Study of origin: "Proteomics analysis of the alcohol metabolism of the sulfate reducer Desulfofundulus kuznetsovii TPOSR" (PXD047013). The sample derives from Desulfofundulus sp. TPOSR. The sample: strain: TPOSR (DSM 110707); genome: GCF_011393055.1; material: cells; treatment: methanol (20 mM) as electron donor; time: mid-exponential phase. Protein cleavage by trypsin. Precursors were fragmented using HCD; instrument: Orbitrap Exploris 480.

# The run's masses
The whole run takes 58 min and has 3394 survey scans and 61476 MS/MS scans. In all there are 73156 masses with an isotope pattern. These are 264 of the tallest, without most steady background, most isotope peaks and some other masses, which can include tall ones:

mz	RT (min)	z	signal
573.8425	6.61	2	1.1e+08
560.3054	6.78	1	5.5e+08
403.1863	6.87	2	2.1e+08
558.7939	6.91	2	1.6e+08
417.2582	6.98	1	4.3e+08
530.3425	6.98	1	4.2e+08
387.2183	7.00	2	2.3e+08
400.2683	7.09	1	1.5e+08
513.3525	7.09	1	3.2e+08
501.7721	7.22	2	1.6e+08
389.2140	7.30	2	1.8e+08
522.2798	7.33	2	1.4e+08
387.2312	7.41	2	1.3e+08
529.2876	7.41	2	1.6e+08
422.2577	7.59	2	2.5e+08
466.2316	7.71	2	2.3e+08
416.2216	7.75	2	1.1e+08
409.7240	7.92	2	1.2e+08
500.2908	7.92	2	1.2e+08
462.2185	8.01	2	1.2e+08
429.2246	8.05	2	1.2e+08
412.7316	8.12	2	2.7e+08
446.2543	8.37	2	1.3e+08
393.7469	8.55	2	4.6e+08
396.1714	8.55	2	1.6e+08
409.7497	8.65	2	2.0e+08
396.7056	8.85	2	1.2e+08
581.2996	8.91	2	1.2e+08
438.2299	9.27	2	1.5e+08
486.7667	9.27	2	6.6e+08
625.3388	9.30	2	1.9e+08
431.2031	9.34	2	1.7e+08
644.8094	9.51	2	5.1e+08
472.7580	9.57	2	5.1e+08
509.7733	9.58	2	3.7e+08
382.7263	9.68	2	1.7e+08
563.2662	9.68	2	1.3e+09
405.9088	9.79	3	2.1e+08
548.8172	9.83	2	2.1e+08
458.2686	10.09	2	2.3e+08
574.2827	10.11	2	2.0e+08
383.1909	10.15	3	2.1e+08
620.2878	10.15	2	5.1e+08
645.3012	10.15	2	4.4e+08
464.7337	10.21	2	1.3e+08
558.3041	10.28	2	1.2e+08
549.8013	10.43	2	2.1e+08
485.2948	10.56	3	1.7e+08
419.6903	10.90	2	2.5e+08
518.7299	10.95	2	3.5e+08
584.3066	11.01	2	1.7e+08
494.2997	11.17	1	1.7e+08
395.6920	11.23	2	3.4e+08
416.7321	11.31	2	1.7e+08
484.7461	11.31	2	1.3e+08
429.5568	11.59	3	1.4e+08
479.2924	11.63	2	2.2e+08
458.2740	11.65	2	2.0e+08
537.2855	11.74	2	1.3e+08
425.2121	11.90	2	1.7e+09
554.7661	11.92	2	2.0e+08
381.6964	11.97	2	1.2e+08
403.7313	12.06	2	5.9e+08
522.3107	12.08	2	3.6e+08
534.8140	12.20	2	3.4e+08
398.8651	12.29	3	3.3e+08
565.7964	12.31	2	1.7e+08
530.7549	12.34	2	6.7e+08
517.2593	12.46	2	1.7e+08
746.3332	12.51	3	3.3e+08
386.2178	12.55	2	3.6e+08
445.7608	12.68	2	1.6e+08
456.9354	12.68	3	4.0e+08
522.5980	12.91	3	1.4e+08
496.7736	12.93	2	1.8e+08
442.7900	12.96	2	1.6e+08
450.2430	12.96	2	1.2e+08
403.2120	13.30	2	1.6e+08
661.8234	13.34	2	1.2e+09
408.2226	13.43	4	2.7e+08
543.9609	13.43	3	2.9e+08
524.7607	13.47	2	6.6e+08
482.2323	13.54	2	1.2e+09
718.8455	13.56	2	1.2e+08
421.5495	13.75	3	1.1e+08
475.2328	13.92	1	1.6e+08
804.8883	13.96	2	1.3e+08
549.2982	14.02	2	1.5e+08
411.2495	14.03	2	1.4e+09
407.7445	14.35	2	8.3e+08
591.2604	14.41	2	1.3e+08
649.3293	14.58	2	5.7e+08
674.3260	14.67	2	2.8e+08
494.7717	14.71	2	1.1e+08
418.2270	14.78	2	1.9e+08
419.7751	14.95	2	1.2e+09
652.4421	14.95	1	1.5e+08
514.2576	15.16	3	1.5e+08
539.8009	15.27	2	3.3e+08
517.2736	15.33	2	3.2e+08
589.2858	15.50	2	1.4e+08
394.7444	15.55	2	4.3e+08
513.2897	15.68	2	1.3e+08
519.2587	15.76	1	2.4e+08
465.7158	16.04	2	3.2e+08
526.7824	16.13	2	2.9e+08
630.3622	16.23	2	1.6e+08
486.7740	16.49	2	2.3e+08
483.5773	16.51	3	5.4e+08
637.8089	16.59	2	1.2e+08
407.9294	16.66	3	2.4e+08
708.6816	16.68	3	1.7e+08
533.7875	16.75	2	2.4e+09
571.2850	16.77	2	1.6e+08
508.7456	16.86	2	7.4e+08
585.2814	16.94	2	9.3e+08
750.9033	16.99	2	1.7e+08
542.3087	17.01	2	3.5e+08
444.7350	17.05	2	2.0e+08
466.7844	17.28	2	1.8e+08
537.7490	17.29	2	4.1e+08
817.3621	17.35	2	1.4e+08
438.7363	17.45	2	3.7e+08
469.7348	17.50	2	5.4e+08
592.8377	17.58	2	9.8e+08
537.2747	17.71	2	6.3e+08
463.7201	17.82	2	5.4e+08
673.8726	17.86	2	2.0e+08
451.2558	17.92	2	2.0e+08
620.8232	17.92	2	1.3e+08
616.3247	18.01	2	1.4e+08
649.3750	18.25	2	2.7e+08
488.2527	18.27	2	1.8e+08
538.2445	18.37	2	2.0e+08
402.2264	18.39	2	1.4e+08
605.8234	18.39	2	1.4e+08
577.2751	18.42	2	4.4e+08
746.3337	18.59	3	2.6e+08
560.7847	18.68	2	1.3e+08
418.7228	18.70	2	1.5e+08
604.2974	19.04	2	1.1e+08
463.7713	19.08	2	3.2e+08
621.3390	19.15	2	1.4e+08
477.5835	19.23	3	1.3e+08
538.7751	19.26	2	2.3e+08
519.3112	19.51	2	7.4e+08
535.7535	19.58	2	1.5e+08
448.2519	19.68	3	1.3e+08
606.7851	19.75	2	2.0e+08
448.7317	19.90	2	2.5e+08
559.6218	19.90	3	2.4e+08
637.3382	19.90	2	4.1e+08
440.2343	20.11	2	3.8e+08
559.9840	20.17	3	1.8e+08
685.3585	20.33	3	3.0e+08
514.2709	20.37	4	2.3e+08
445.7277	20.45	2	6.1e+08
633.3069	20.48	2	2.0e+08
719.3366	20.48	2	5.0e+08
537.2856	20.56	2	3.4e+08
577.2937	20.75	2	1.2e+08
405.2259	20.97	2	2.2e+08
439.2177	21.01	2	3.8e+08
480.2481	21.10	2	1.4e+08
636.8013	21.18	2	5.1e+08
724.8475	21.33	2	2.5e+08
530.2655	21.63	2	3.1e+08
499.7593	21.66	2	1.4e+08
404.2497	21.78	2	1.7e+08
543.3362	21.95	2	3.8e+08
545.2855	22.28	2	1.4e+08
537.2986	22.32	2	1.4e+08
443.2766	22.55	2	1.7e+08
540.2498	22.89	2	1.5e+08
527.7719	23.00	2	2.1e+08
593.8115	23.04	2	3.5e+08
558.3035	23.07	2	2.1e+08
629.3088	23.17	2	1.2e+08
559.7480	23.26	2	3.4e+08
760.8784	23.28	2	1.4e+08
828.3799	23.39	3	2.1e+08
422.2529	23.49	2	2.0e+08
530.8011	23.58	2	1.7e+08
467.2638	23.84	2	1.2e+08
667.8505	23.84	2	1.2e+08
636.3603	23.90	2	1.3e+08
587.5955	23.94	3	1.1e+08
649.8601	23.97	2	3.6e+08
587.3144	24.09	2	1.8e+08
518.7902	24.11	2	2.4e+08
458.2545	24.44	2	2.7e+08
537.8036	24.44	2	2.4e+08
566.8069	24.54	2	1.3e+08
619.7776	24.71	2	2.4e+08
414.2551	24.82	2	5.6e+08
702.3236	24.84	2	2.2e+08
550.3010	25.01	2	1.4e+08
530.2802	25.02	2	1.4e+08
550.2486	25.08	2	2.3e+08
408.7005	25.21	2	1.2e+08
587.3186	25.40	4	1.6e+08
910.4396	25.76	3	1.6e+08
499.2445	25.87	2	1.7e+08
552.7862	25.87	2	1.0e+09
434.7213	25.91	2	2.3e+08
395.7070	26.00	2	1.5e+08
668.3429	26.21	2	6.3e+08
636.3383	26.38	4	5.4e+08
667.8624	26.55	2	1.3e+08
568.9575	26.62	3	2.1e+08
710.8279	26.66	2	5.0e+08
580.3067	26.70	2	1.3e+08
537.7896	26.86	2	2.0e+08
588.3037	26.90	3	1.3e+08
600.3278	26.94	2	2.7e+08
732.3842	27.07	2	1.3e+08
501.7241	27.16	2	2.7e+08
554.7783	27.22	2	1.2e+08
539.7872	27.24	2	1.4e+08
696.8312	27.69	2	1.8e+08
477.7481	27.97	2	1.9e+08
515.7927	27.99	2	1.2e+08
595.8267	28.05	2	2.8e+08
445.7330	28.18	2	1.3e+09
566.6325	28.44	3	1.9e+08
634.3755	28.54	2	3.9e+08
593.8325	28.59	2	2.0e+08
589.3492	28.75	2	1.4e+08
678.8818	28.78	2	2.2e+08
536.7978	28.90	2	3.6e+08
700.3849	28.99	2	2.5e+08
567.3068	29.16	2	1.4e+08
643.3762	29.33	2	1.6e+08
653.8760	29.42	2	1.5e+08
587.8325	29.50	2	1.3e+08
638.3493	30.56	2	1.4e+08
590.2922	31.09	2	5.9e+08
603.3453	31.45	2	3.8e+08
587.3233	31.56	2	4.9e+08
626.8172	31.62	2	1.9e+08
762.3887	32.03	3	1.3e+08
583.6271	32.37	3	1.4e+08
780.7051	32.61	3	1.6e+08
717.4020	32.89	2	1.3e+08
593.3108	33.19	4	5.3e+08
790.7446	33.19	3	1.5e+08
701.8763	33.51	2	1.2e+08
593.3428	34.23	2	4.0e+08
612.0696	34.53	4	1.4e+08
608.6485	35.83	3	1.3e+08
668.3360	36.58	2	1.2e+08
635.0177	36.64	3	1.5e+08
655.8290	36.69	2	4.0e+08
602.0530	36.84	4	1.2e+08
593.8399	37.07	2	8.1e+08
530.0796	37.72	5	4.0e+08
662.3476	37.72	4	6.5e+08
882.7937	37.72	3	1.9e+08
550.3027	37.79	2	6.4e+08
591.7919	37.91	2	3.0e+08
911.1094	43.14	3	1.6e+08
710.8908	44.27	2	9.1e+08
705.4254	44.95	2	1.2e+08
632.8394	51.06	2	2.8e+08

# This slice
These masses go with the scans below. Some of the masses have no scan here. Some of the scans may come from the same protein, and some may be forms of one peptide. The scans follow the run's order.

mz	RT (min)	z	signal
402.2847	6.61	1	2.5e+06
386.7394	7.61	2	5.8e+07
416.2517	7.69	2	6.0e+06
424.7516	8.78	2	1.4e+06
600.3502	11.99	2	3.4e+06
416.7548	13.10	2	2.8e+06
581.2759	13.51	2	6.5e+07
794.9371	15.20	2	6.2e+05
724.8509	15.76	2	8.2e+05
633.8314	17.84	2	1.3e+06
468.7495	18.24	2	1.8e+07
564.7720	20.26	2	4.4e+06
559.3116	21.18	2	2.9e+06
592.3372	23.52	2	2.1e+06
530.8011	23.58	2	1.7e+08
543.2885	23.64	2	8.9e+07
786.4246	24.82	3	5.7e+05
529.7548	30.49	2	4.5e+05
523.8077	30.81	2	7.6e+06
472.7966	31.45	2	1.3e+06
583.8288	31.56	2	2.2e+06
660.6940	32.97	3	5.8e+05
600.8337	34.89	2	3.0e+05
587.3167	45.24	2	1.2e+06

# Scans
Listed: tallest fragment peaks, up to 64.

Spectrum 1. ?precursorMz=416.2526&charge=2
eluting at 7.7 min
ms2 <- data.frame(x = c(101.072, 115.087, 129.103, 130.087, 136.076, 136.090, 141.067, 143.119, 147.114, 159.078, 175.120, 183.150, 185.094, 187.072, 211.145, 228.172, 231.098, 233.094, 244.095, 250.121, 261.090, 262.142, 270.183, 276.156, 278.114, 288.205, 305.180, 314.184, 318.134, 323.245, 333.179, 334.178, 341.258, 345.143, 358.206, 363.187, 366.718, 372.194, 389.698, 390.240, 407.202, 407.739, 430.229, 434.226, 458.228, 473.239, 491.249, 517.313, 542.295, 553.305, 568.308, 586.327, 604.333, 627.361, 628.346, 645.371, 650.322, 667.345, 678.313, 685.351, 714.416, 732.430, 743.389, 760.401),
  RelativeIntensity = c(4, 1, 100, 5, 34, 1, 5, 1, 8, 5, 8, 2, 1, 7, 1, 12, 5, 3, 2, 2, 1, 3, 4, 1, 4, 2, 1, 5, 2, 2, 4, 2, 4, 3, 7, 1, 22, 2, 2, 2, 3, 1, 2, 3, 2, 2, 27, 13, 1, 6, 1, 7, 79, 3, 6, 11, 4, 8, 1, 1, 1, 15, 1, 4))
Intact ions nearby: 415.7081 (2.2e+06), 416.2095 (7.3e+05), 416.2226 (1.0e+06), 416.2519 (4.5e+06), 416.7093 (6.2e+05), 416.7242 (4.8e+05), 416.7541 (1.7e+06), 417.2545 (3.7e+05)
Top hit: VKIGTGEK
Estimated confidence: very strong
Assigned peaks: y1 = 147.114; y2 = 276.156; y3 = 333.179; y4 = 434.226; y5 = 491.249; y6 = 604.333; y7 = 732.430; y7++ = 366.718; b2 = 228.172; b3 = 341.258; y1-H2O = 129.103; y1-NH3 = 130.087; y5-H2O = 473.239; y6-H2O = 586.327; y7-H2O = 714.416; y7-NH3++ = 358.206; b2-NH3 = 211.145; b3-H2O = 323.245; p-NH3++ = 407.739; int(GT-H2O) = 141.067; int(GT) = 159.078; int(GE) = 187.072; int(GTGE) = 345.143

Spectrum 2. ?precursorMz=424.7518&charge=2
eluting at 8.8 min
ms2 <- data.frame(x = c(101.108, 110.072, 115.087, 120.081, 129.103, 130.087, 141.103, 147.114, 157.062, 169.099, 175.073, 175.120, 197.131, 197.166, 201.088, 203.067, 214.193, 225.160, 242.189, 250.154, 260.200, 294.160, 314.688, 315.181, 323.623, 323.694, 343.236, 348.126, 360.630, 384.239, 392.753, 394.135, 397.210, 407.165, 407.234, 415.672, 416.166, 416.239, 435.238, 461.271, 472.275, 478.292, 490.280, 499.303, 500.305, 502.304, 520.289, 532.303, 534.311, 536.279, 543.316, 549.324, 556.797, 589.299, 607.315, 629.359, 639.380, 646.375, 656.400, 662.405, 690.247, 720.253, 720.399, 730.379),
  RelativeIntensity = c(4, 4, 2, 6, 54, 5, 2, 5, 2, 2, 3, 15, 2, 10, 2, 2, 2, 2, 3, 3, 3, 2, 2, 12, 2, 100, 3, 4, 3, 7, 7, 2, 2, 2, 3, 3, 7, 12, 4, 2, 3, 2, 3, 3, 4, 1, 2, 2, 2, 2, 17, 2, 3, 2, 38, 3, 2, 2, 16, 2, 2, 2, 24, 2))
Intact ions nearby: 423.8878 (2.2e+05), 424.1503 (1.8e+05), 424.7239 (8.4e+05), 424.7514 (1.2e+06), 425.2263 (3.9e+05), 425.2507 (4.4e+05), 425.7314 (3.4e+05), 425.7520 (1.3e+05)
Top hit: KIAEM(ox)LK
Estimated confidence: very strong
Assigned peaks: y1 = 147.114; y2 = 260.200; y3 = 407.234; y4 = 536.279; y5 = 607.315; y6 = 720.399; b2 = 242.189; b5 = 589.299; y1-H2O = 129.103; y1-NH3 = 130.087; y3-CH4SO = 343.236; y5-CH4SO = 543.316; y6-CH4SO = 656.400; b2-NH3 = 225.160; a1 = 101.108; a2 = 214.193; p-CH4SO++ = 392.753; p-NH3++ = 416.239; int(AEM(ox)) = 348.126

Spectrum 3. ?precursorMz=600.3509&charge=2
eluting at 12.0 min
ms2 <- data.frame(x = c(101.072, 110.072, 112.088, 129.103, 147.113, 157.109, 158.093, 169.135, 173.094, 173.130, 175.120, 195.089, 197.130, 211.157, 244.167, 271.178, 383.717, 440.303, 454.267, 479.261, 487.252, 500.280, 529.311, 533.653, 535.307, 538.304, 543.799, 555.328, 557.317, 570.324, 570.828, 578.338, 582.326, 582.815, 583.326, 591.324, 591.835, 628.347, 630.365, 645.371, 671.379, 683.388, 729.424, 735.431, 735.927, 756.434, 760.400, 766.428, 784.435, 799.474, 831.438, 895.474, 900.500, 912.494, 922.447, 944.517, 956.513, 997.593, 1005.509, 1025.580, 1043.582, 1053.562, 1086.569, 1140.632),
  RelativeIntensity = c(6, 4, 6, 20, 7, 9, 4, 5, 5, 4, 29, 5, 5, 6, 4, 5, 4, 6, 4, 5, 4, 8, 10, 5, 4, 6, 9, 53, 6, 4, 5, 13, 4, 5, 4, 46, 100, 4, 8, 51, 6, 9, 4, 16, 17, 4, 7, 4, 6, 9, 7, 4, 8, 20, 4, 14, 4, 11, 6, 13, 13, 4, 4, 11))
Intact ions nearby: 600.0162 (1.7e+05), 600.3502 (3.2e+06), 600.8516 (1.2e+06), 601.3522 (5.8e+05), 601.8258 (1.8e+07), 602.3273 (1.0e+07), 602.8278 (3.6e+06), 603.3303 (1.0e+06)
Top hit: RVLADQTQIR
Estimated confidence: very strong
Assigned peaks: y1 = 175.120; y5 = 645.371; y6 = 760.400; y7 = 831.438; y8 = 944.517; y9 = 1043.582; b4 = 440.303; b5 = 555.328; b6 = 683.388; b7 = 784.435; b8 = 912.494; b9 = 1025.580; y1-H2O = 157.109; y1-NH3 = 158.093; y2-NH3 = 271.178; y5-NH3 = 628.347; b5-NH3 = 538.304; b7-H2O = 766.428; b7-H2O++ = 383.717; b8-NH3 = 895.474; p-NH3++ = 591.835; Q immonium = 101.072; R-NH3 immonium = 112.088

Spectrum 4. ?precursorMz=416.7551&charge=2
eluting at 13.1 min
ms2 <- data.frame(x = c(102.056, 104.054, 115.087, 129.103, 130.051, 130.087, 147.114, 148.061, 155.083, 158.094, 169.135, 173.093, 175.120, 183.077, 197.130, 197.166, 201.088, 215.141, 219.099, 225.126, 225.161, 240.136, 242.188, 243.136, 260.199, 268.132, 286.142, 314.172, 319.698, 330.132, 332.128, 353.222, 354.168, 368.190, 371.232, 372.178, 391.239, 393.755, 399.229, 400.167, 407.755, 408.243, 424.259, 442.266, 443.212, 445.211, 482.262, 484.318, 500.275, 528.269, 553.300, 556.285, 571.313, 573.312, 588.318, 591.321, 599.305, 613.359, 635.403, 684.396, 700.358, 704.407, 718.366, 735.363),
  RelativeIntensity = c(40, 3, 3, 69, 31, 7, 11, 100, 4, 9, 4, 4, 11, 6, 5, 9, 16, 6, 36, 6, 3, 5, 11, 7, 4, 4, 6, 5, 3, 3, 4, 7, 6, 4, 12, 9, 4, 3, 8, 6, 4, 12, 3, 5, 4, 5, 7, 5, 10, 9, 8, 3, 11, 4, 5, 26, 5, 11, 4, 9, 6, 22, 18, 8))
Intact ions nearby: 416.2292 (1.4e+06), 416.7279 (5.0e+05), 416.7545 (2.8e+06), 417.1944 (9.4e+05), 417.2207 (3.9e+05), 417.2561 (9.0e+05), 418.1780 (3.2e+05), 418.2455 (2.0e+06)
Relative to scan 2, the neutral mass is about 15.99 Da lighter. Shared peaks include scan 2's b2, y1 and y2. Moved by the same mass: that scan's b5 to 573.312, y3 to 391.239, y5 to 591.321, y6 to 704.407.
Top hit: KIAEMLK
Estimated confidence: very strong
Assigned peaks: y1 = 147.114; y2 = 260.199; y3 = 391.239; y5 = 591.321; y6 = 704.407; b2 = 242.188; b4 = 442.266; b5 = 573.312; y1-H2O = 129.103; y1-NH3 = 130.087; b2-NH3 = 225.161; b4-H2O = 424.259; b5-NH3 = 556.285; p-NH3++ = 408.243; E immonium = 102.056; M immonium = 104.054

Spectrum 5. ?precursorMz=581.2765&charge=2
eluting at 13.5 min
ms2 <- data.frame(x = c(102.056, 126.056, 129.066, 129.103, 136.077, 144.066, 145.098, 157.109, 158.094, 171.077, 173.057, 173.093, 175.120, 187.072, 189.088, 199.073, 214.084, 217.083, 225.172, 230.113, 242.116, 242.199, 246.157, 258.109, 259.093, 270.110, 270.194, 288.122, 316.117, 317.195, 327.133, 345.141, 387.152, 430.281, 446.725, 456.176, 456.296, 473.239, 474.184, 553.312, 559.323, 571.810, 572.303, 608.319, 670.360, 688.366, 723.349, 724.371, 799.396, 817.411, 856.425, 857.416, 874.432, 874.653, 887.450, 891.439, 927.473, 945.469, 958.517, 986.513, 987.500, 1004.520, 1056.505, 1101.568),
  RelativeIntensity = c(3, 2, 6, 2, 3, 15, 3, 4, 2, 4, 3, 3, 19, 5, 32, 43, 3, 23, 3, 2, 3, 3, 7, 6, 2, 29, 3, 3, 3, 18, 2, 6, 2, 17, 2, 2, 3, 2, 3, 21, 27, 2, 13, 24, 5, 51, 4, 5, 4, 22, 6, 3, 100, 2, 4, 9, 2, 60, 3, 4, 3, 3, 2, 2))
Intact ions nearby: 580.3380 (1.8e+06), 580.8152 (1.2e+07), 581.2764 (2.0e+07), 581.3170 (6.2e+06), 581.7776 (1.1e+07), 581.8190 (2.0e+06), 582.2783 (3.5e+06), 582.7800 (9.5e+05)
Top hit: DTAGEEEIAAR
Estimated confidence: very strong
Assigned peaks: y1 = 175.120; y2 = 246.157; y3 = 317.195; y4 = 430.281; y5 = 559.323; y6 = 688.366; y7 = 817.411; y8 = 874.432; y9 = 945.469; y9++ = 473.239; b2 = 217.083; b3 = 288.122; b4 = 345.141; b5 = 474.184; y1-H2O = 157.109; y1-NH3 = 158.094; y6-H2O = 670.360; y7-H2O = 799.396; y8-H2O = 856.425; b2-H2O = 199.073; b3-H2O = 270.110; b4-H2O = 327.133; b5-H2O = 456.176; a2 = 189.088; int(AG) = 129.066; int(TA-CO) = 145.098; int(TA) = 173.093; int(GE) = 187.072; int(TAG) = 230.113; int(AGE) = 258.109; int(EE) = 259.093; int(GEE) = 316.117; int(AGEE) = 387.152; E immonium = 102.056

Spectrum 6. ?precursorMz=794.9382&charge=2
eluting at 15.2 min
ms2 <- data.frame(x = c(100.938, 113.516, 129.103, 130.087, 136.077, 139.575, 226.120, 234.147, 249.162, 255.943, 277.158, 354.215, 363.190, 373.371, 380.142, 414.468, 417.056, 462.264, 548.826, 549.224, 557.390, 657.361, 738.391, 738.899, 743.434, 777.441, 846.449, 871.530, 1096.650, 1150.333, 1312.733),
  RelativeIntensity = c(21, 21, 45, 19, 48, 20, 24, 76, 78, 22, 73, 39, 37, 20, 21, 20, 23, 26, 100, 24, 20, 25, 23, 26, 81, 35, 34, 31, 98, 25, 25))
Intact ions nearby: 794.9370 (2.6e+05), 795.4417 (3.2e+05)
Top hit: IYTDPQKPIAVESK
Estimated confidence: very strong
Assigned peaks: y2 = 234.147; y3 = 363.190; y4 = 462.264; y7 = 743.434; y8 = 871.530; y10 = 1096.650; y10++ = 548.826; y12 = 1312.733; y13++ = 738.391; b2 = 277.158; b7 = 846.449; y1-H2O = 129.103; y1-NH3 = 130.087; a2 = 249.162; int(PQ) = 226.120; int(PQK) = 354.215; Y immonium = 136.077; y13++ isotope = 738.899

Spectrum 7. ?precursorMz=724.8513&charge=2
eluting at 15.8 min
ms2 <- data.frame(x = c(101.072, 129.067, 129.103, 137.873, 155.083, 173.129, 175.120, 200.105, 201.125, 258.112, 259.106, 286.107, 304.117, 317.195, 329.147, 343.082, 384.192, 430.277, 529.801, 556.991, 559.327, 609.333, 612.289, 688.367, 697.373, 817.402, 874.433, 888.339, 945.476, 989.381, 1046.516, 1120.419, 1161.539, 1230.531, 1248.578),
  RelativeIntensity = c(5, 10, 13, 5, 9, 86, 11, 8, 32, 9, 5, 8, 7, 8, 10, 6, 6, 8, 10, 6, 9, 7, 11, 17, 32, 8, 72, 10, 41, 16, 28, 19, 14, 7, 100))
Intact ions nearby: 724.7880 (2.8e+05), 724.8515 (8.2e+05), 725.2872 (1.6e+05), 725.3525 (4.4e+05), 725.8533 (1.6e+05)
Against scan 5, this peptide measures about 287.15 Da heavier. The peaks in common include scan 5's y1, y3, y4, y5, y6, y7, y8 and y9.
Top hit: TVSDTAGEEEIAAR
Estimated confidence: very strong
Assigned peaks: y1 = 175.120; y3 = 317.195; y4 = 430.277; y5 = 559.327; y6 = 688.367; y7 = 817.402; y8 = 874.433; y9 = 945.476; y10 = 1046.516; y11 = 1161.539; y12 = 1248.578; b2 = 201.125; a2 = 173.129; int(AG-CO) = 101.072; int(AG) = 129.067; int(AGE) = 258.112; int(SDT-H2O) = 286.107; int(SDT) = 304.117

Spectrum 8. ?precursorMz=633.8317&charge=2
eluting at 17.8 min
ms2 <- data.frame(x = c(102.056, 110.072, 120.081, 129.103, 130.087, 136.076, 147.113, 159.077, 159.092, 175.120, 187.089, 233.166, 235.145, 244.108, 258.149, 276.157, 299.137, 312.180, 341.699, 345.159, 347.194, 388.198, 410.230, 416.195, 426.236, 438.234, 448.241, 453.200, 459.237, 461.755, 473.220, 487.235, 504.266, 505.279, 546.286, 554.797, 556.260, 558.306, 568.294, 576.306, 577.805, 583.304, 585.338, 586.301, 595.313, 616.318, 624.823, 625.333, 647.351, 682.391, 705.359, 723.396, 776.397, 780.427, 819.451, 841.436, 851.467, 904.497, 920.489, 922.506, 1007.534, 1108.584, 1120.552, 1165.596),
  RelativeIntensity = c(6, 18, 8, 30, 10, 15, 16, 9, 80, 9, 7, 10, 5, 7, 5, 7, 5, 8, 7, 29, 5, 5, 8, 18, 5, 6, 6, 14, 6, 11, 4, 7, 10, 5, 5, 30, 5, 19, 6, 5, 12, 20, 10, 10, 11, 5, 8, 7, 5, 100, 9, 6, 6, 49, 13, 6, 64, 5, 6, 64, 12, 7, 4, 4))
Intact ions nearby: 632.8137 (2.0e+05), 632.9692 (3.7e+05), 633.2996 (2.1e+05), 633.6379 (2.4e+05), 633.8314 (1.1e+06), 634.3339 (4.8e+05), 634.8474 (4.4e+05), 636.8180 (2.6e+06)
Top hit: TGWAAGKFTAEK
Estimated confidence: very strong
Assigned peaks: y1 = 147.113; y2 = 276.157; y3 = 347.194; y4 = 448.241; y5 = 595.313; y7 = 780.427; y8 = 851.467; y8++ = 426.236; y9 = 922.506; y9++ = 461.755; y10 = 1108.584; y10++ = 554.797; y11 = 1165.596; y11++ = 583.304; b2 = 159.077; b3 = 345.159; b4 = 416.195; b5 = 487.235; b11 = 1120.552; y1-H2O = 129.103; y1-NH3 = 130.087; y2-H2O = 258.149; y9-H2O = 904.497; y10-NH3++ = 546.286; a4 = 388.198; a5 = 459.237; p-H2O++ = 624.823; int(GW) = 244.108; E immonium = 102.056; F immonium = 120.081; W immonium = 159.092

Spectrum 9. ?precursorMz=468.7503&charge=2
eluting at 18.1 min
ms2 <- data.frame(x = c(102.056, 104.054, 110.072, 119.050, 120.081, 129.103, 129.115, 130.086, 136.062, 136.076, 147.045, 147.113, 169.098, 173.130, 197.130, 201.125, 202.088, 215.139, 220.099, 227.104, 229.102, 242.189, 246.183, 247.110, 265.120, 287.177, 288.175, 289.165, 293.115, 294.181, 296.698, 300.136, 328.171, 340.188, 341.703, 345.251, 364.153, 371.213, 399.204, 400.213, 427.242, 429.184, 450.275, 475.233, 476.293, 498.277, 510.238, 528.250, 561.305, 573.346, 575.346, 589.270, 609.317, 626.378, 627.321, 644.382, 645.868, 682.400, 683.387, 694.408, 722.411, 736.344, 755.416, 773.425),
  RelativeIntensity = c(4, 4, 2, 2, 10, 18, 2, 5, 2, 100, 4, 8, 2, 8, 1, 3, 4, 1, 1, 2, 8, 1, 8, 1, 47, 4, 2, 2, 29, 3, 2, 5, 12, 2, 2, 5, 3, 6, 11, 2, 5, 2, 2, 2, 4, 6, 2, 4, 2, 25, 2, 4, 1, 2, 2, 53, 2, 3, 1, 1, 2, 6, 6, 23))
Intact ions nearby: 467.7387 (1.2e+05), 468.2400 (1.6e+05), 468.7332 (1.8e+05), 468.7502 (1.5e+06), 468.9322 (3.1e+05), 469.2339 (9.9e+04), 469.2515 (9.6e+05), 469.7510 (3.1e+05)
Top hit: YEAPMVVK
Estimated confidence: very strong
Assigned peaks: y1 = 147.113; y2 = 246.183; y3 = 345.251; y4 = 476.293; y5 = 573.346; y5++ = 287.177; y6 = 644.382; y7 = 773.425; b2 = 293.115; b3 = 364.153; y1-H2O = 129.103; y1-NH3 = 130.086; y7-H2O = 755.416; a2 = 265.120; int(AP) = 169.098; int(PM) = 229.102; int(PMV) = 328.171; int(PMVV) = 427.242; int(EAPM) = 429.184; E immonium = 102.056; M immonium = 104.054; Y immonium = 136.076

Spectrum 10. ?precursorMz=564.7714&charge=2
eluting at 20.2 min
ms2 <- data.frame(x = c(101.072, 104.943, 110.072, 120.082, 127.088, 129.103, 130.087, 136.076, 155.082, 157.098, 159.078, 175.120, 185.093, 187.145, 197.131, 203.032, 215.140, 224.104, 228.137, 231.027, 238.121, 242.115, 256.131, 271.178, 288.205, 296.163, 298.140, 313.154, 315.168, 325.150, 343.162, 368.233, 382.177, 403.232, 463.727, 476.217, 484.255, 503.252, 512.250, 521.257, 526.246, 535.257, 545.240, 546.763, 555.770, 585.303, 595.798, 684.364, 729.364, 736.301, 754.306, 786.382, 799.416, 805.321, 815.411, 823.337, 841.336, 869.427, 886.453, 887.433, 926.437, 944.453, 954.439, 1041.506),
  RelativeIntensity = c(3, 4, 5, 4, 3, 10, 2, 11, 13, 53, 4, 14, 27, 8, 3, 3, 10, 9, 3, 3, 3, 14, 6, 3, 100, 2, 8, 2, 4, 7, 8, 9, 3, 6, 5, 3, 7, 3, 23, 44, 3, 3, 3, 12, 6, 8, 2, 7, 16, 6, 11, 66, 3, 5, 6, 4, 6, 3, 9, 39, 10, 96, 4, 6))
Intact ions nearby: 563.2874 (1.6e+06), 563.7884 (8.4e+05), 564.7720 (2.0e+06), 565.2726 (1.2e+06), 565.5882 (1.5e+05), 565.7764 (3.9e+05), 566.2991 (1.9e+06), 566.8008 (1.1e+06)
Top hit: SPGTGYYDLR
Estimated confidence: very strong
Assigned peaks: y1 = 175.120; y2 = 288.205; y3 = 403.232; y5 = 729.364; y6 = 786.382; y7 = 887.433; y8 = 944.453; y9 = 1041.506; y9++ = 521.257; b2 = 185.093; b3 = 242.115; b4 = 343.162; b8 = 841.336; y2-NH3 = 271.178; y7-H2O = 869.427; y8-H2O = 926.437; y8-H2O++ = 463.727; y9-H2O++ = 512.250; b3-H2O = 224.104; b4-H2O = 325.150; b5-H2O = 382.177; b6-H2O = 545.240; b8-H2O = 823.337; a2 = 157.098; a4 = 315.168; p-H2O++ = 555.770; int(PG-CO) = 127.088; int(PG) = 155.082; int(GT) = 159.078; int(PGT-H2O) = 238.121; int(PGT) = 256.131; int(PGTG) = 313.154; int(PGTGY) = 476.217; Y immonium = 136.076

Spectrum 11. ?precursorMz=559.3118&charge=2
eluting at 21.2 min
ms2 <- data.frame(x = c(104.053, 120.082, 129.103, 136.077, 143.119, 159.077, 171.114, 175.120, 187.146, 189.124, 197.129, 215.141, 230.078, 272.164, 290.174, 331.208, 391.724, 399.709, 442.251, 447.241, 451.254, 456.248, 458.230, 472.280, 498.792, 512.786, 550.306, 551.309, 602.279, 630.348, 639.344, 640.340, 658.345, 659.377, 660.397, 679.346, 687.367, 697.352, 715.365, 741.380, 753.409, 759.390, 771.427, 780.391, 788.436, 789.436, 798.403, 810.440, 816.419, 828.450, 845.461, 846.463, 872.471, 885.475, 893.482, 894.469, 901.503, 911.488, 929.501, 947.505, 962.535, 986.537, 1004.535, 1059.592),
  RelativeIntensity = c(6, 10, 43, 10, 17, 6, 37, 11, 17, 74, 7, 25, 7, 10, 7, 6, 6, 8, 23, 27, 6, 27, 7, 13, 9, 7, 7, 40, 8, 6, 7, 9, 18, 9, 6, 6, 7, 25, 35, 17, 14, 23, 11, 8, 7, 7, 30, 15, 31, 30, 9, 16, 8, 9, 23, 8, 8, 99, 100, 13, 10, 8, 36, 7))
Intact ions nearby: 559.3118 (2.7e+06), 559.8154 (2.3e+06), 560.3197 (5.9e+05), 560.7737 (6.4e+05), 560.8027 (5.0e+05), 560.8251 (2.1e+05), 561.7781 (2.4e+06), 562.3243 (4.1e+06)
Top hit: IGTGEKELTLG
Estimated confidence: very strong
Assigned peaks: y2 = 189.124; y3 = 290.174; y6 = 660.397; y7 = 789.436; y8 = 846.463; y9 = 947.505; y10 = 1004.535; b2 = 171.114; b3 = 272.164; b5 = 458.230; b7 = 715.365; b8 = 828.450; b9 = 929.501; y7-H2O = 771.427; y10-H2O = 986.537; b7-H2O = 697.352; b8-H2O = 810.440; b9-H2O = 911.488; b9-H2O++ = 456.248; b10-H2O++ = 512.786; a2 = 143.119; a7 = 687.367; a9 = 901.503; p-H2O++ = 550.306; int(GT) = 159.077; int(LT-CO) = 187.146; int(LT-H2O) = 197.129; int(LT) = 215.141; int(KELT) = 472.280

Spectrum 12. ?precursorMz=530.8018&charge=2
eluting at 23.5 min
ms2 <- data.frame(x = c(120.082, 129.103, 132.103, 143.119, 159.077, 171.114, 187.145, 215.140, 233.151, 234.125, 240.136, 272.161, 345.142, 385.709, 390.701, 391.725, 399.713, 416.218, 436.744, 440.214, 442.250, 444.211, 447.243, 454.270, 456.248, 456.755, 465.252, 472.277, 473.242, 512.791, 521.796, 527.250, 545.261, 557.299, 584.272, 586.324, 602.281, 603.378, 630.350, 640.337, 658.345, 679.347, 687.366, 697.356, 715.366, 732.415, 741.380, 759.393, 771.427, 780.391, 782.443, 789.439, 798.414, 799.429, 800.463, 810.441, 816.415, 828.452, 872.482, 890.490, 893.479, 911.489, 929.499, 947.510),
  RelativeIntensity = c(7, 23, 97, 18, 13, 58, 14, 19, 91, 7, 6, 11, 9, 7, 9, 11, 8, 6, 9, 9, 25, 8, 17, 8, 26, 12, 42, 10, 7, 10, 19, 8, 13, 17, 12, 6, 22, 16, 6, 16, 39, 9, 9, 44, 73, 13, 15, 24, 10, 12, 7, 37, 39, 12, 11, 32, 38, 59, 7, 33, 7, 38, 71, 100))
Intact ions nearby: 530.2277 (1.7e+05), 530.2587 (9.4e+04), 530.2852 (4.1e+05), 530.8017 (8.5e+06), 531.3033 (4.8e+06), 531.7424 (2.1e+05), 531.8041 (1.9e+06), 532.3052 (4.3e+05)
Compared with scan 11, the neutral mass is about 57.02 Da lighter. Shared peaks include that scan's b2, b3, b7, b8 and b9. Moved by the same mass: that scan's y2 to 132.103 (y1 here), y3 to 233.151 (y2 here), y6 to 603.378 (y5 here), y7 to 732.415 (y6 here), y8 to 789.439 (y7 here).
Top hit: IGTGEKELTL
Estimated confidence: very strong
Assigned peaks: y1 = 132.103; y2 = 233.151; y5 = 603.378; y6 = 732.415; y7 = 789.439; y8 = 890.490; y9 = 947.510; b2 = 171.114; b3 = 272.161; b6 = 586.324; b7 = 715.366; b8 = 828.452; b9 = 929.499; b9++ = 465.252; y2-H2O = 215.140; y7-H2O = 771.427; y8-H2O = 872.482; y8-H2O++ = 436.744; b5-H2O = 440.214; b7-H2O = 697.356; b8-H2O = 810.441; b9-H2O = 911.489; b9-H2O++ = 456.248; a2 = 143.119; a7 = 687.366; p-H2O++ = 521.796; int(GT) = 159.077; int(GTGE) = 345.142; int(TGEK) = 416.218; int(GEKE) = 444.211; int(KELT) = 472.277

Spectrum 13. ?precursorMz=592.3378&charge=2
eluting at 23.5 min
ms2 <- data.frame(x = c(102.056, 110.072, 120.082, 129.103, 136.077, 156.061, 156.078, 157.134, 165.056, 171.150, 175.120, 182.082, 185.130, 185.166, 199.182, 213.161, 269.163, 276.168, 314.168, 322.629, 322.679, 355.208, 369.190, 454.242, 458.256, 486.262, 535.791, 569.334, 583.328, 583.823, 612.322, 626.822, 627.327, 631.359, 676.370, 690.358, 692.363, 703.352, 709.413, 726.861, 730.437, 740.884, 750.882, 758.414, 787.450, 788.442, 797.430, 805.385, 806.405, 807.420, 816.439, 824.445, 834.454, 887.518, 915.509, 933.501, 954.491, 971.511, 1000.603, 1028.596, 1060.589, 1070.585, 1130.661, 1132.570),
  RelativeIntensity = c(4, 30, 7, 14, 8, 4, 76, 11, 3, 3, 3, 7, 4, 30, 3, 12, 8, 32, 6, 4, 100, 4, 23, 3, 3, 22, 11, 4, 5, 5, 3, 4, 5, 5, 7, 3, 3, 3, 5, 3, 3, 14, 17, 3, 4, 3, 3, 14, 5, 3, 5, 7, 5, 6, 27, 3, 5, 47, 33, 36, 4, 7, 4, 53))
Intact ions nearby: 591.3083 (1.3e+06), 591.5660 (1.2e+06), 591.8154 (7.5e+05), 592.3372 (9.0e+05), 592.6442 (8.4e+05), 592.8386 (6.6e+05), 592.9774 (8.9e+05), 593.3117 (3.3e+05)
Top hit: LVFDRVGQLH
Estimated confidence: weak
Close rivals: LVFDRVGQIH (weak)
Assigned peaks for the first candidate: y1 = 156.078; y2 = 269.163; y4 = 454.242; y6 = 709.413; y6++ = 355.208; y7 = 824.445; y8 = 971.511; y8++ = 486.262; y9 = 1070.585; y9++ = 535.791; b2 = 213.161; b5 = 631.359; b6 = 730.437; b7 = 787.450; b8 = 915.509; b8++ = 458.256; b9 = 1028.596; y7-NH3 = 807.420; y8-NH3 = 954.491; a2 = 185.166; a8 = 887.518; a9 = 1000.603; p-H2O++ = 583.328; p-NH3++ = 583.823; H immonium = 110.072; F immonium = 120.082

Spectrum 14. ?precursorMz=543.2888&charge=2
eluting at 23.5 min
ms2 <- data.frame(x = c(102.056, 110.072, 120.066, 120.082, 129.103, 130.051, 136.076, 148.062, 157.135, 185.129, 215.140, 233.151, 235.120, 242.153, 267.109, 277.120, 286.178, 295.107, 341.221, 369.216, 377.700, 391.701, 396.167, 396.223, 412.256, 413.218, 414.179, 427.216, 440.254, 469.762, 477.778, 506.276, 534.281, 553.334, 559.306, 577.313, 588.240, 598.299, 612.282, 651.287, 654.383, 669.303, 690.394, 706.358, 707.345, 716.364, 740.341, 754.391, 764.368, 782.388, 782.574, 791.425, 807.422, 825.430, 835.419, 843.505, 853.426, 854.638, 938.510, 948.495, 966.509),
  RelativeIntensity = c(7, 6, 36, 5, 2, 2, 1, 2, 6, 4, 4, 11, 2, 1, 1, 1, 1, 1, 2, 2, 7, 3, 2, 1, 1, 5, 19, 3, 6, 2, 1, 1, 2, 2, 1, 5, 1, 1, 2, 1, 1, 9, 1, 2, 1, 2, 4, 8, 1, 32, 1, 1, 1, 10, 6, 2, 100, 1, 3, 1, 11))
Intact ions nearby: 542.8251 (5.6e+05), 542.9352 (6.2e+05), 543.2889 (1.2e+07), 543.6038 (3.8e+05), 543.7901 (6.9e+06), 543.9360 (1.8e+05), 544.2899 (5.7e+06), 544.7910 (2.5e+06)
Top hit: FEHPTGIAIT
Estimated confidence: very strong
Assigned peaks: y1 = 120.066; y2 = 233.151; b2 = 277.120; b3 = 414.179; b5 = 612.282; b6 = 669.303; b7 = 782.388; b7++ = 391.701; b8 = 853.426; b8++ = 427.216; b9 = 966.509; y1-H2O = 102.056; y2-H2O = 215.140; y3-H2O = 286.178; y7-H2O = 654.383; y8-H2O++ = 396.223; b3-H2O = 396.167; b6-H2O = 651.287; b8-H2O = 835.419; b9-H2O = 948.495; a7 = 754.391; a8 = 825.430; a9 = 938.510; p-H2O++ = 534.281; int(IA-CO) = 157.135; int(IA) = 185.129; int(HP) = 235.120; int(GIA) = 242.153; int(EH) = 267.109; int(PTGI) = 369.216; int(PTGIA) = 440.254; int(PTGIAI) = 553.334; H immonium = 110.072; F immonium = 120.082

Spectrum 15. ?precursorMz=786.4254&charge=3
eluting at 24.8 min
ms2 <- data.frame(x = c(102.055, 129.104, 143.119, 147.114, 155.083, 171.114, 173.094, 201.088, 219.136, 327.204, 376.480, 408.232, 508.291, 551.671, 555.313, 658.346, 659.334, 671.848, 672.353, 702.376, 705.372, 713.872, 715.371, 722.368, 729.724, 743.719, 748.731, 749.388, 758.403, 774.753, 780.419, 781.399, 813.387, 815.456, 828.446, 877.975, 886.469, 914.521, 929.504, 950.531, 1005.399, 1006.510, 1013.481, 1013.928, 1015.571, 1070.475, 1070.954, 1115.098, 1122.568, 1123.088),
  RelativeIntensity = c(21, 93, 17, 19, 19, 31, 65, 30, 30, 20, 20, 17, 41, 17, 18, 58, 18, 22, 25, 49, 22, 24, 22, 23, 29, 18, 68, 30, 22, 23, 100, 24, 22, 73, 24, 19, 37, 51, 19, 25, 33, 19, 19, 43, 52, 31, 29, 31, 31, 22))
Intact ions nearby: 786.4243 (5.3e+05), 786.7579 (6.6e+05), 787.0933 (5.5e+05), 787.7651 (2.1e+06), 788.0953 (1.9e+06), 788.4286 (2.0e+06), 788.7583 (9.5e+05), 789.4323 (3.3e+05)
Compared with scan 11, this peptide measures about 1239.65 Da heavier. Shared peaks include that scan's b2, b7, b8 and b9.
Top hit: IGTGEKELTLGNETVLFRHDK
Estimated confidence: very strong
Assigned peaks: y1 = 147.114; y4 = 555.313; y5 = 702.376; y6 = 815.456; y6++ = 408.232; y7 = 914.521; y8 = 1015.571; y8++ = 508.291; y11++ = 658.346; y15++ = 886.469; y16++ = 950.531; y19+++ = 729.724; y20++ = 1122.568; y20+++ = 748.731; b2 = 171.114; b7 = 715.371; b8 = 828.446; b9 = 929.504; b13++ = 671.848; b14++ = 722.368; y1-H2O = 129.104; y15-NH3++ = 877.975; y17-NH3++ = 1006.510; b14-NH3++ = 713.872; a2 = 143.119; p-H2O+++ = 780.419; E immonium = 102.055; b13++ isotope = 672.353

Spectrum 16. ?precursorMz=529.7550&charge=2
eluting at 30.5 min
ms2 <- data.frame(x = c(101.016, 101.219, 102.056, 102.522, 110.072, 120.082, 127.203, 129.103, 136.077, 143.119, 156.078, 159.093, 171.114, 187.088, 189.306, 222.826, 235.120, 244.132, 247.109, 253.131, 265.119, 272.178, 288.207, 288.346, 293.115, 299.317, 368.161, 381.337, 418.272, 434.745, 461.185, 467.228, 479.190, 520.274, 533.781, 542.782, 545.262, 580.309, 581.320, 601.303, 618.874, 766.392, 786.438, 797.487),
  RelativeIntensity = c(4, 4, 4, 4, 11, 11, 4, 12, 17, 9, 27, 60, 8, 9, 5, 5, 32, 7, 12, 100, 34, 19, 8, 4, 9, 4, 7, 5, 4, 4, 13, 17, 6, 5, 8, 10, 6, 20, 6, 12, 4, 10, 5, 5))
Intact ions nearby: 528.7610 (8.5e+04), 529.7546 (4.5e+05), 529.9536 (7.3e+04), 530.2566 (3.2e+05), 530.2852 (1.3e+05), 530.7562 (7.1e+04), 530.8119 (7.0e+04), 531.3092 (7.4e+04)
Top hit: EYWIVDPH
Estimated confidence: very strong
Assigned peaks: y1 = 156.078; y2 = 253.131; y3 = 368.161; y4 = 467.228; y5 = 580.309; y6 = 766.392; b2 = 293.115; y2-H2O = 235.120; b3-H2O = 461.185; a1 = 102.056; a2 = 265.119; H immonium = 110.072; Y immonium = 136.077; W immonium = 159.093

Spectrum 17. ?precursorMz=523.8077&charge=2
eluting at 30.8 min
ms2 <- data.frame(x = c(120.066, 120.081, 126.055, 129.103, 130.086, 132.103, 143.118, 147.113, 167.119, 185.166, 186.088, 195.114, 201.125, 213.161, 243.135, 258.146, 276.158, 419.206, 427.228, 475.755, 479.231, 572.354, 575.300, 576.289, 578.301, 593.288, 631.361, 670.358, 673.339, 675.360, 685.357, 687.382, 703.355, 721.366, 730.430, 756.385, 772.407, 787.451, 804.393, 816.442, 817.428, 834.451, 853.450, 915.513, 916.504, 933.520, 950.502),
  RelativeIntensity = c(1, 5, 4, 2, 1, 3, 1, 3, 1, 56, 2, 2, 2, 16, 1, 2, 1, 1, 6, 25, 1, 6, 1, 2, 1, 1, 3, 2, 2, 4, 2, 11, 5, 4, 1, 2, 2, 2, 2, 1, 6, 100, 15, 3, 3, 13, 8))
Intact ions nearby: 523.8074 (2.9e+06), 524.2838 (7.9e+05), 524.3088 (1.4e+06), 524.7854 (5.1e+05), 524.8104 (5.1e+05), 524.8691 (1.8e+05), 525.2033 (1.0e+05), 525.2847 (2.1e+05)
Top hit: LVFDRVGQL
Estimated confidence: weak
Close rivals: LVFDRVGQI (weak)
Assigned peaks for the first candidate: y1 = 132.103; y5 = 572.354; y6 = 687.382; y7 = 834.451; y8 = 933.520; b2 = 213.161; b5 = 631.361; b6 = 730.430; b7 = 787.451; b8 = 915.513; y2-NH3 = 243.135; y6-NH3 = 670.358; y7-H2O = 816.442; y7-NH3 = 817.428; a2 = 185.166; int(GQ) = 186.088; int(FDR) = 419.206; F immonium = 120.081

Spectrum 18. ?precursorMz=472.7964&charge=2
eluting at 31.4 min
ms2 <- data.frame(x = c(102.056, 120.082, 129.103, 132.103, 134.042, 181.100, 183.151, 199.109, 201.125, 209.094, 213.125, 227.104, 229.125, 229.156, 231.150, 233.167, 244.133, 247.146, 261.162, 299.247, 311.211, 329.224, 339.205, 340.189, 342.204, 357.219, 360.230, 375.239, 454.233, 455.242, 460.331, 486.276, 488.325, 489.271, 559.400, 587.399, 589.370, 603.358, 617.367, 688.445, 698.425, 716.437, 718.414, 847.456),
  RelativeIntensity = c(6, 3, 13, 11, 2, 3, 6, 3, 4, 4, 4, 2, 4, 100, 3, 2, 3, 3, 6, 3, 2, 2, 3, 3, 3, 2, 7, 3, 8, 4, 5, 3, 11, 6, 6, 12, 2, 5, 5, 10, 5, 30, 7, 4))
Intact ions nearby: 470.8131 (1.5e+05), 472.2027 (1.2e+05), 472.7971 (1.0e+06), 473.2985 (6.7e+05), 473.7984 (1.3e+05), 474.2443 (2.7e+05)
Top hit: EVFLKVPL
Estimated confidence: strong
Assigned peaks: y1 = 132.103; y2 = 229.156; b4 = 489.271; b5 = 617.367; b6 = 716.437; b6-H2O = 698.425; a1 = 102.056; a2 = 201.125; a5 = 589.370; a6 = 688.445; int(FL-CO) = 233.167; int(VF) = 247.146; int(FL) = 261.162; int(VFL) = 360.230; int(VFLK) = 488.325; F immonium = 120.082

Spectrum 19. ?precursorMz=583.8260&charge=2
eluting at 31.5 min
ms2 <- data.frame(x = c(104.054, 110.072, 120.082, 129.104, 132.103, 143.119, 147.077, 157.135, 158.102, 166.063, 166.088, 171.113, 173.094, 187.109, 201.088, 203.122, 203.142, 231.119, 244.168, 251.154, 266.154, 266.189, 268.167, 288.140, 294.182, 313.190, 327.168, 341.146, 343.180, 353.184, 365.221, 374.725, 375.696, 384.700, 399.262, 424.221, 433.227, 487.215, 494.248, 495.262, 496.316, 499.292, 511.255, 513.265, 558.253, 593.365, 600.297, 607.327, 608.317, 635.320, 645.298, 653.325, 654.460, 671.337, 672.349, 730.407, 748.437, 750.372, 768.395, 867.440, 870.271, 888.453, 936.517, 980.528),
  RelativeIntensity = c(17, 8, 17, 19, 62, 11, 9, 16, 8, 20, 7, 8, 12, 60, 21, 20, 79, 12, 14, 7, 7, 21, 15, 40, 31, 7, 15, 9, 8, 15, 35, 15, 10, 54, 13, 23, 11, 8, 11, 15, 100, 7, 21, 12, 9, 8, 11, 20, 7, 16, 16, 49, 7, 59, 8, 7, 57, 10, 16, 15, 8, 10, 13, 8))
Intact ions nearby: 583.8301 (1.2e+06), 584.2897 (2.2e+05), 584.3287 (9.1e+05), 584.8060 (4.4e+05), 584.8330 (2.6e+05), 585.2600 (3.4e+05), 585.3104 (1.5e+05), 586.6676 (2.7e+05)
Top hit: EALGAASAPPVAL
Estimated confidence: very strong
Assigned peaks: y1 = 132.103; y2 = 203.142; y4 = 399.262; y5 = 496.316; b2 = 201.088; b6 = 513.265; b7 = 600.297; b8 = 671.337; b9 = 768.395; b4-H2O = 353.184; b5-H2O = 424.221; b6-H2O = 495.262; b8-H2O = 653.325; b9-H2O = 750.372; a2 = 173.094; int(PVA) = 268.167; int(PPV) = 294.182; int(ALGA) = 313.190; int(ASAP) = 327.168; int(APPV) = 365.221

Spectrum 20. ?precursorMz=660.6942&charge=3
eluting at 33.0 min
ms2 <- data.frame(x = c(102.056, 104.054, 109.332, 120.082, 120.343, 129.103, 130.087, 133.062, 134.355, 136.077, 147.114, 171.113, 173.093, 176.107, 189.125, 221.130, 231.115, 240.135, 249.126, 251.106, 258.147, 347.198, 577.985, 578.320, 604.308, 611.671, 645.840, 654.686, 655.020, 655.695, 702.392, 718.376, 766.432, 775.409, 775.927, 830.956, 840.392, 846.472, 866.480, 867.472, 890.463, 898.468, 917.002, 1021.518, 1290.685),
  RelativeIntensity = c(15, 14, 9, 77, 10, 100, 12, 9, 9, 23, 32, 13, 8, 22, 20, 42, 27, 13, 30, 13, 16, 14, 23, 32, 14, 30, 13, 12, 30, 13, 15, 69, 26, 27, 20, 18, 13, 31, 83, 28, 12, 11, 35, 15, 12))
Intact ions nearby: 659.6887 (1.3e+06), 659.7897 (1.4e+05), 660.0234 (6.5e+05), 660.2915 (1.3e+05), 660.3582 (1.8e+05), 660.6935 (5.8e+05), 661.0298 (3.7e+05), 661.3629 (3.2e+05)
Top hit: FTAEKIAEMLKNSGIAEK
Estimated confidence: very strong
Assigned peaks: y1 = 147.114; y3 = 347.198; y7 = 718.376; y8 = 846.472; y12 = 1290.685; y12++ = 645.840; y13++ = 702.392; y14++ = 766.432; y15++ = 830.956; y16++ = 866.480; y16+++ = 577.985; y17++ = 917.002; y17+++ = 611.671; b2 = 249.126; b8 = 890.463; b9 = 1021.518; y1-H2O = 129.103; y1-NH3 = 130.087; y2-H2O = 258.147; b2-H2O = 231.115; a2 = 221.130; p-H2O+++ = 654.686; p-NH3+++ = 655.020; int(GI) = 171.113; int(TA) = 173.093; E immonium = 102.056; M immonium = 104.054; F immonium = 120.082; y16+++ isotope = 578.320

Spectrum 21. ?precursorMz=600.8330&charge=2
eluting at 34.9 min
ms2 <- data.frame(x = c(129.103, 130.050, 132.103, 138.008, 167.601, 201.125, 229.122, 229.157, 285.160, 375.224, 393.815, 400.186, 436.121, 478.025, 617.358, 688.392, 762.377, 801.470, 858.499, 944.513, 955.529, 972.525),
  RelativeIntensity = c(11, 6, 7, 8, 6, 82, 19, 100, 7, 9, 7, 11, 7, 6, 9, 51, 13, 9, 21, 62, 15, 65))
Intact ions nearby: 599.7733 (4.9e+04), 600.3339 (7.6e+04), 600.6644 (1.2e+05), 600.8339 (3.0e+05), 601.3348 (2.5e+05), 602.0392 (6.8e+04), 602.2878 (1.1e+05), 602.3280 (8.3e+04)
Top hit: DLNGLAELVEK
Estimated confidence: very strong
Assigned peaks: y3 = 375.224; y5 = 617.358; y6 = 688.392; y7 = 801.470; y8 = 858.499; y9 = 972.525; b2 = 229.122; b4 = 400.186; y1-H2O = 129.103; y9-NH3 = 955.529; a2 = 201.125; int(LNG) = 285.160

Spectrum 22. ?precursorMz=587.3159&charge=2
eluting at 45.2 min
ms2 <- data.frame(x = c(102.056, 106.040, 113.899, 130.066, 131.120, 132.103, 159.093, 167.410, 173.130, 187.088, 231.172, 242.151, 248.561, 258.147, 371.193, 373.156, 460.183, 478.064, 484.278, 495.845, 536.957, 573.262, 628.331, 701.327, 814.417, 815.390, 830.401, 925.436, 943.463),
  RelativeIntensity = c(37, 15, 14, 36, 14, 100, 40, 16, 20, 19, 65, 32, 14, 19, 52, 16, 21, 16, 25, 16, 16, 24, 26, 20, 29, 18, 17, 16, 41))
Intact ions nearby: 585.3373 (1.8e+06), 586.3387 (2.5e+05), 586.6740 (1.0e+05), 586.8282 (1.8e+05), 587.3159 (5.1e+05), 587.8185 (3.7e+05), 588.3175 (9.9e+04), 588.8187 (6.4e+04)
Top hit: LQELSGWEVL
Estimated confidence: very strong
Assigned peaks: y1 = 132.103; y2 = 231.172; b2 = 242.151; b3 = 371.193; b4 = 484.278; b6 = 628.331; b7 = 814.417; b8 = 943.463; b8-H2O = 925.436; int(LSG) = 258.147; int(GWE) = 373.156; int(SGWE) = 460.183; E immonium = 102.056; W immonium = 159.093

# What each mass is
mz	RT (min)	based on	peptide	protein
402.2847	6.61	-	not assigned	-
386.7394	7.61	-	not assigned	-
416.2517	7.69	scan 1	VKIGTGEK	CO-methylating acetyl-CoA synthase corrinoid iron-sulfur protein large subunit (A0A1M6DNA6)
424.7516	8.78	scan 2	KIAEM(ox)LK	CO-methylating acetyl-CoA synthase corrinoid iron-sulfur protein large subunit (A0A1M6DNA6)
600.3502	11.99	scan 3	RVLADQTQIR	a variant or close relative of CO-methylating acetyl-CoA synthase corrinoid iron-sulfur protein large subunit (A0A1M6DNA6)
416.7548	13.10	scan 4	KIAEMLK	CO-methylating acetyl-CoA synthase corrinoid iron-sulfur protein large subunit (A0A1M6DNA6)
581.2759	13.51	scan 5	DTAGEEEIAAR	CO-methylating acetyl-CoA synthase corrinoid iron-sulfur protein large subunit (A0A1M6DNA6)
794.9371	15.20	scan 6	IYTDPQKPIAVESK	CO-methylating acetyl-CoA synthase corrinoid iron-sulfur protein large subunit (A0A1M6DNA6)
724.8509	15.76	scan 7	TVSDTAGEEEIAAR	CO-methylating acetyl-CoA synthase corrinoid iron-sulfur protein large subunit (A0A1M6DNA6)
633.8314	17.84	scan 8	TGWAAGKFTAEK	CO-methylating acetyl-CoA synthase corrinoid iron-sulfur protein large subunit (A0A1M6DNA6)
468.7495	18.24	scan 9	YEAPMVVK	CO-methylating acetyl-CoA synthase corrinoid iron-sulfur protein large subunit (A0A1M6DNA6)
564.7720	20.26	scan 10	SPGTGYYDLR	Uma2 family endonuclease (A0A6N7INJ3)
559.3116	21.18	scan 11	IGTGEKELTLG	CO-methylating acetyl-CoA synthase corrinoid iron-sulfur protein large subunit (A0A1M6DNA6)
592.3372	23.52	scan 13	LVFDRVGQLH (I or L uncertain)	CO-methylating acetyl-CoA synthase corrinoid iron-sulfur protein large subunit (A0A1M6DNA6)
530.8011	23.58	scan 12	IGTGEKELTL	CO-methylating acetyl-CoA synthase corrinoid iron-sulfur protein large subunit (A0A1M6DNA6)
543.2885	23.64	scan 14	FEHPTGIAIT	CO-methylating acetyl-CoA synthase corrinoid iron-sulfur protein large subunit (A0A1M6DNA6)
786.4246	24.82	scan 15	IGTGEKELTLGNETVLFRHDK	CO-methylating acetyl-CoA synthase corrinoid iron-sulfur protein large subunit (A0A1M6DNA6)
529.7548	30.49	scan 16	EYWIVDPH	Uma2 family endonuclease (A0A6N7INJ3)
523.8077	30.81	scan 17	LVFDRVGQL (I or L uncertain)	CO-methylating acetyl-CoA synthase corrinoid iron-sulfur protein large subunit (A0A1M6DNA6)
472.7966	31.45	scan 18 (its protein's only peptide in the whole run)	EVFLKVPL	BREX system P-loop protein BrxC (A0A1M6ARM4) (rests on one peptide)
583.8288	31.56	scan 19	EALGAASAPPVAL	CO-methylating acetyl-CoA synthase corrinoid iron-sulfur protein large subunit (A0A1M6DNA6)
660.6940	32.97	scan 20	FTAEKIAEMLKNSGIAEK	CO-methylating acetyl-CoA synthase corrinoid iron-sulfur protein large subunit (A0A1M6DNA6)
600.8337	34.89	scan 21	DLNGLAELVEK	CO-methylating acetyl-CoA synthase corrinoid iron-sulfur protein large subunit (A0A1M6DNA6)
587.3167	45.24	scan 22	LQELSGWEVL	CO-methylating acetyl-CoA synthase corrinoid iron-sulfur protein large subunit (A0A1M6DNA6)

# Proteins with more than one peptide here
- Scans 1, 2, 3, 4, 5, 6, 7, 8, 9, 11, 12, 13, 14, 15, 17, 19, 20, 21 and 22: 18 peptides of CO-methylating acetyl-CoA synthase corrinoid iron-sulfur protein large subunit (SAMN02745219_00979, A0A1M6DNA6, Desulfofundulus thermosubterraneus) or of its close relatives.
- Scans 10 and 16: 2 peptides of Uma2 family endonuclease (GFC01_02595, A0A6N7INJ3, Desulfofundulus thermobenzoicus). These scans cover residues 116-125 and 138-145 of its 187 residues.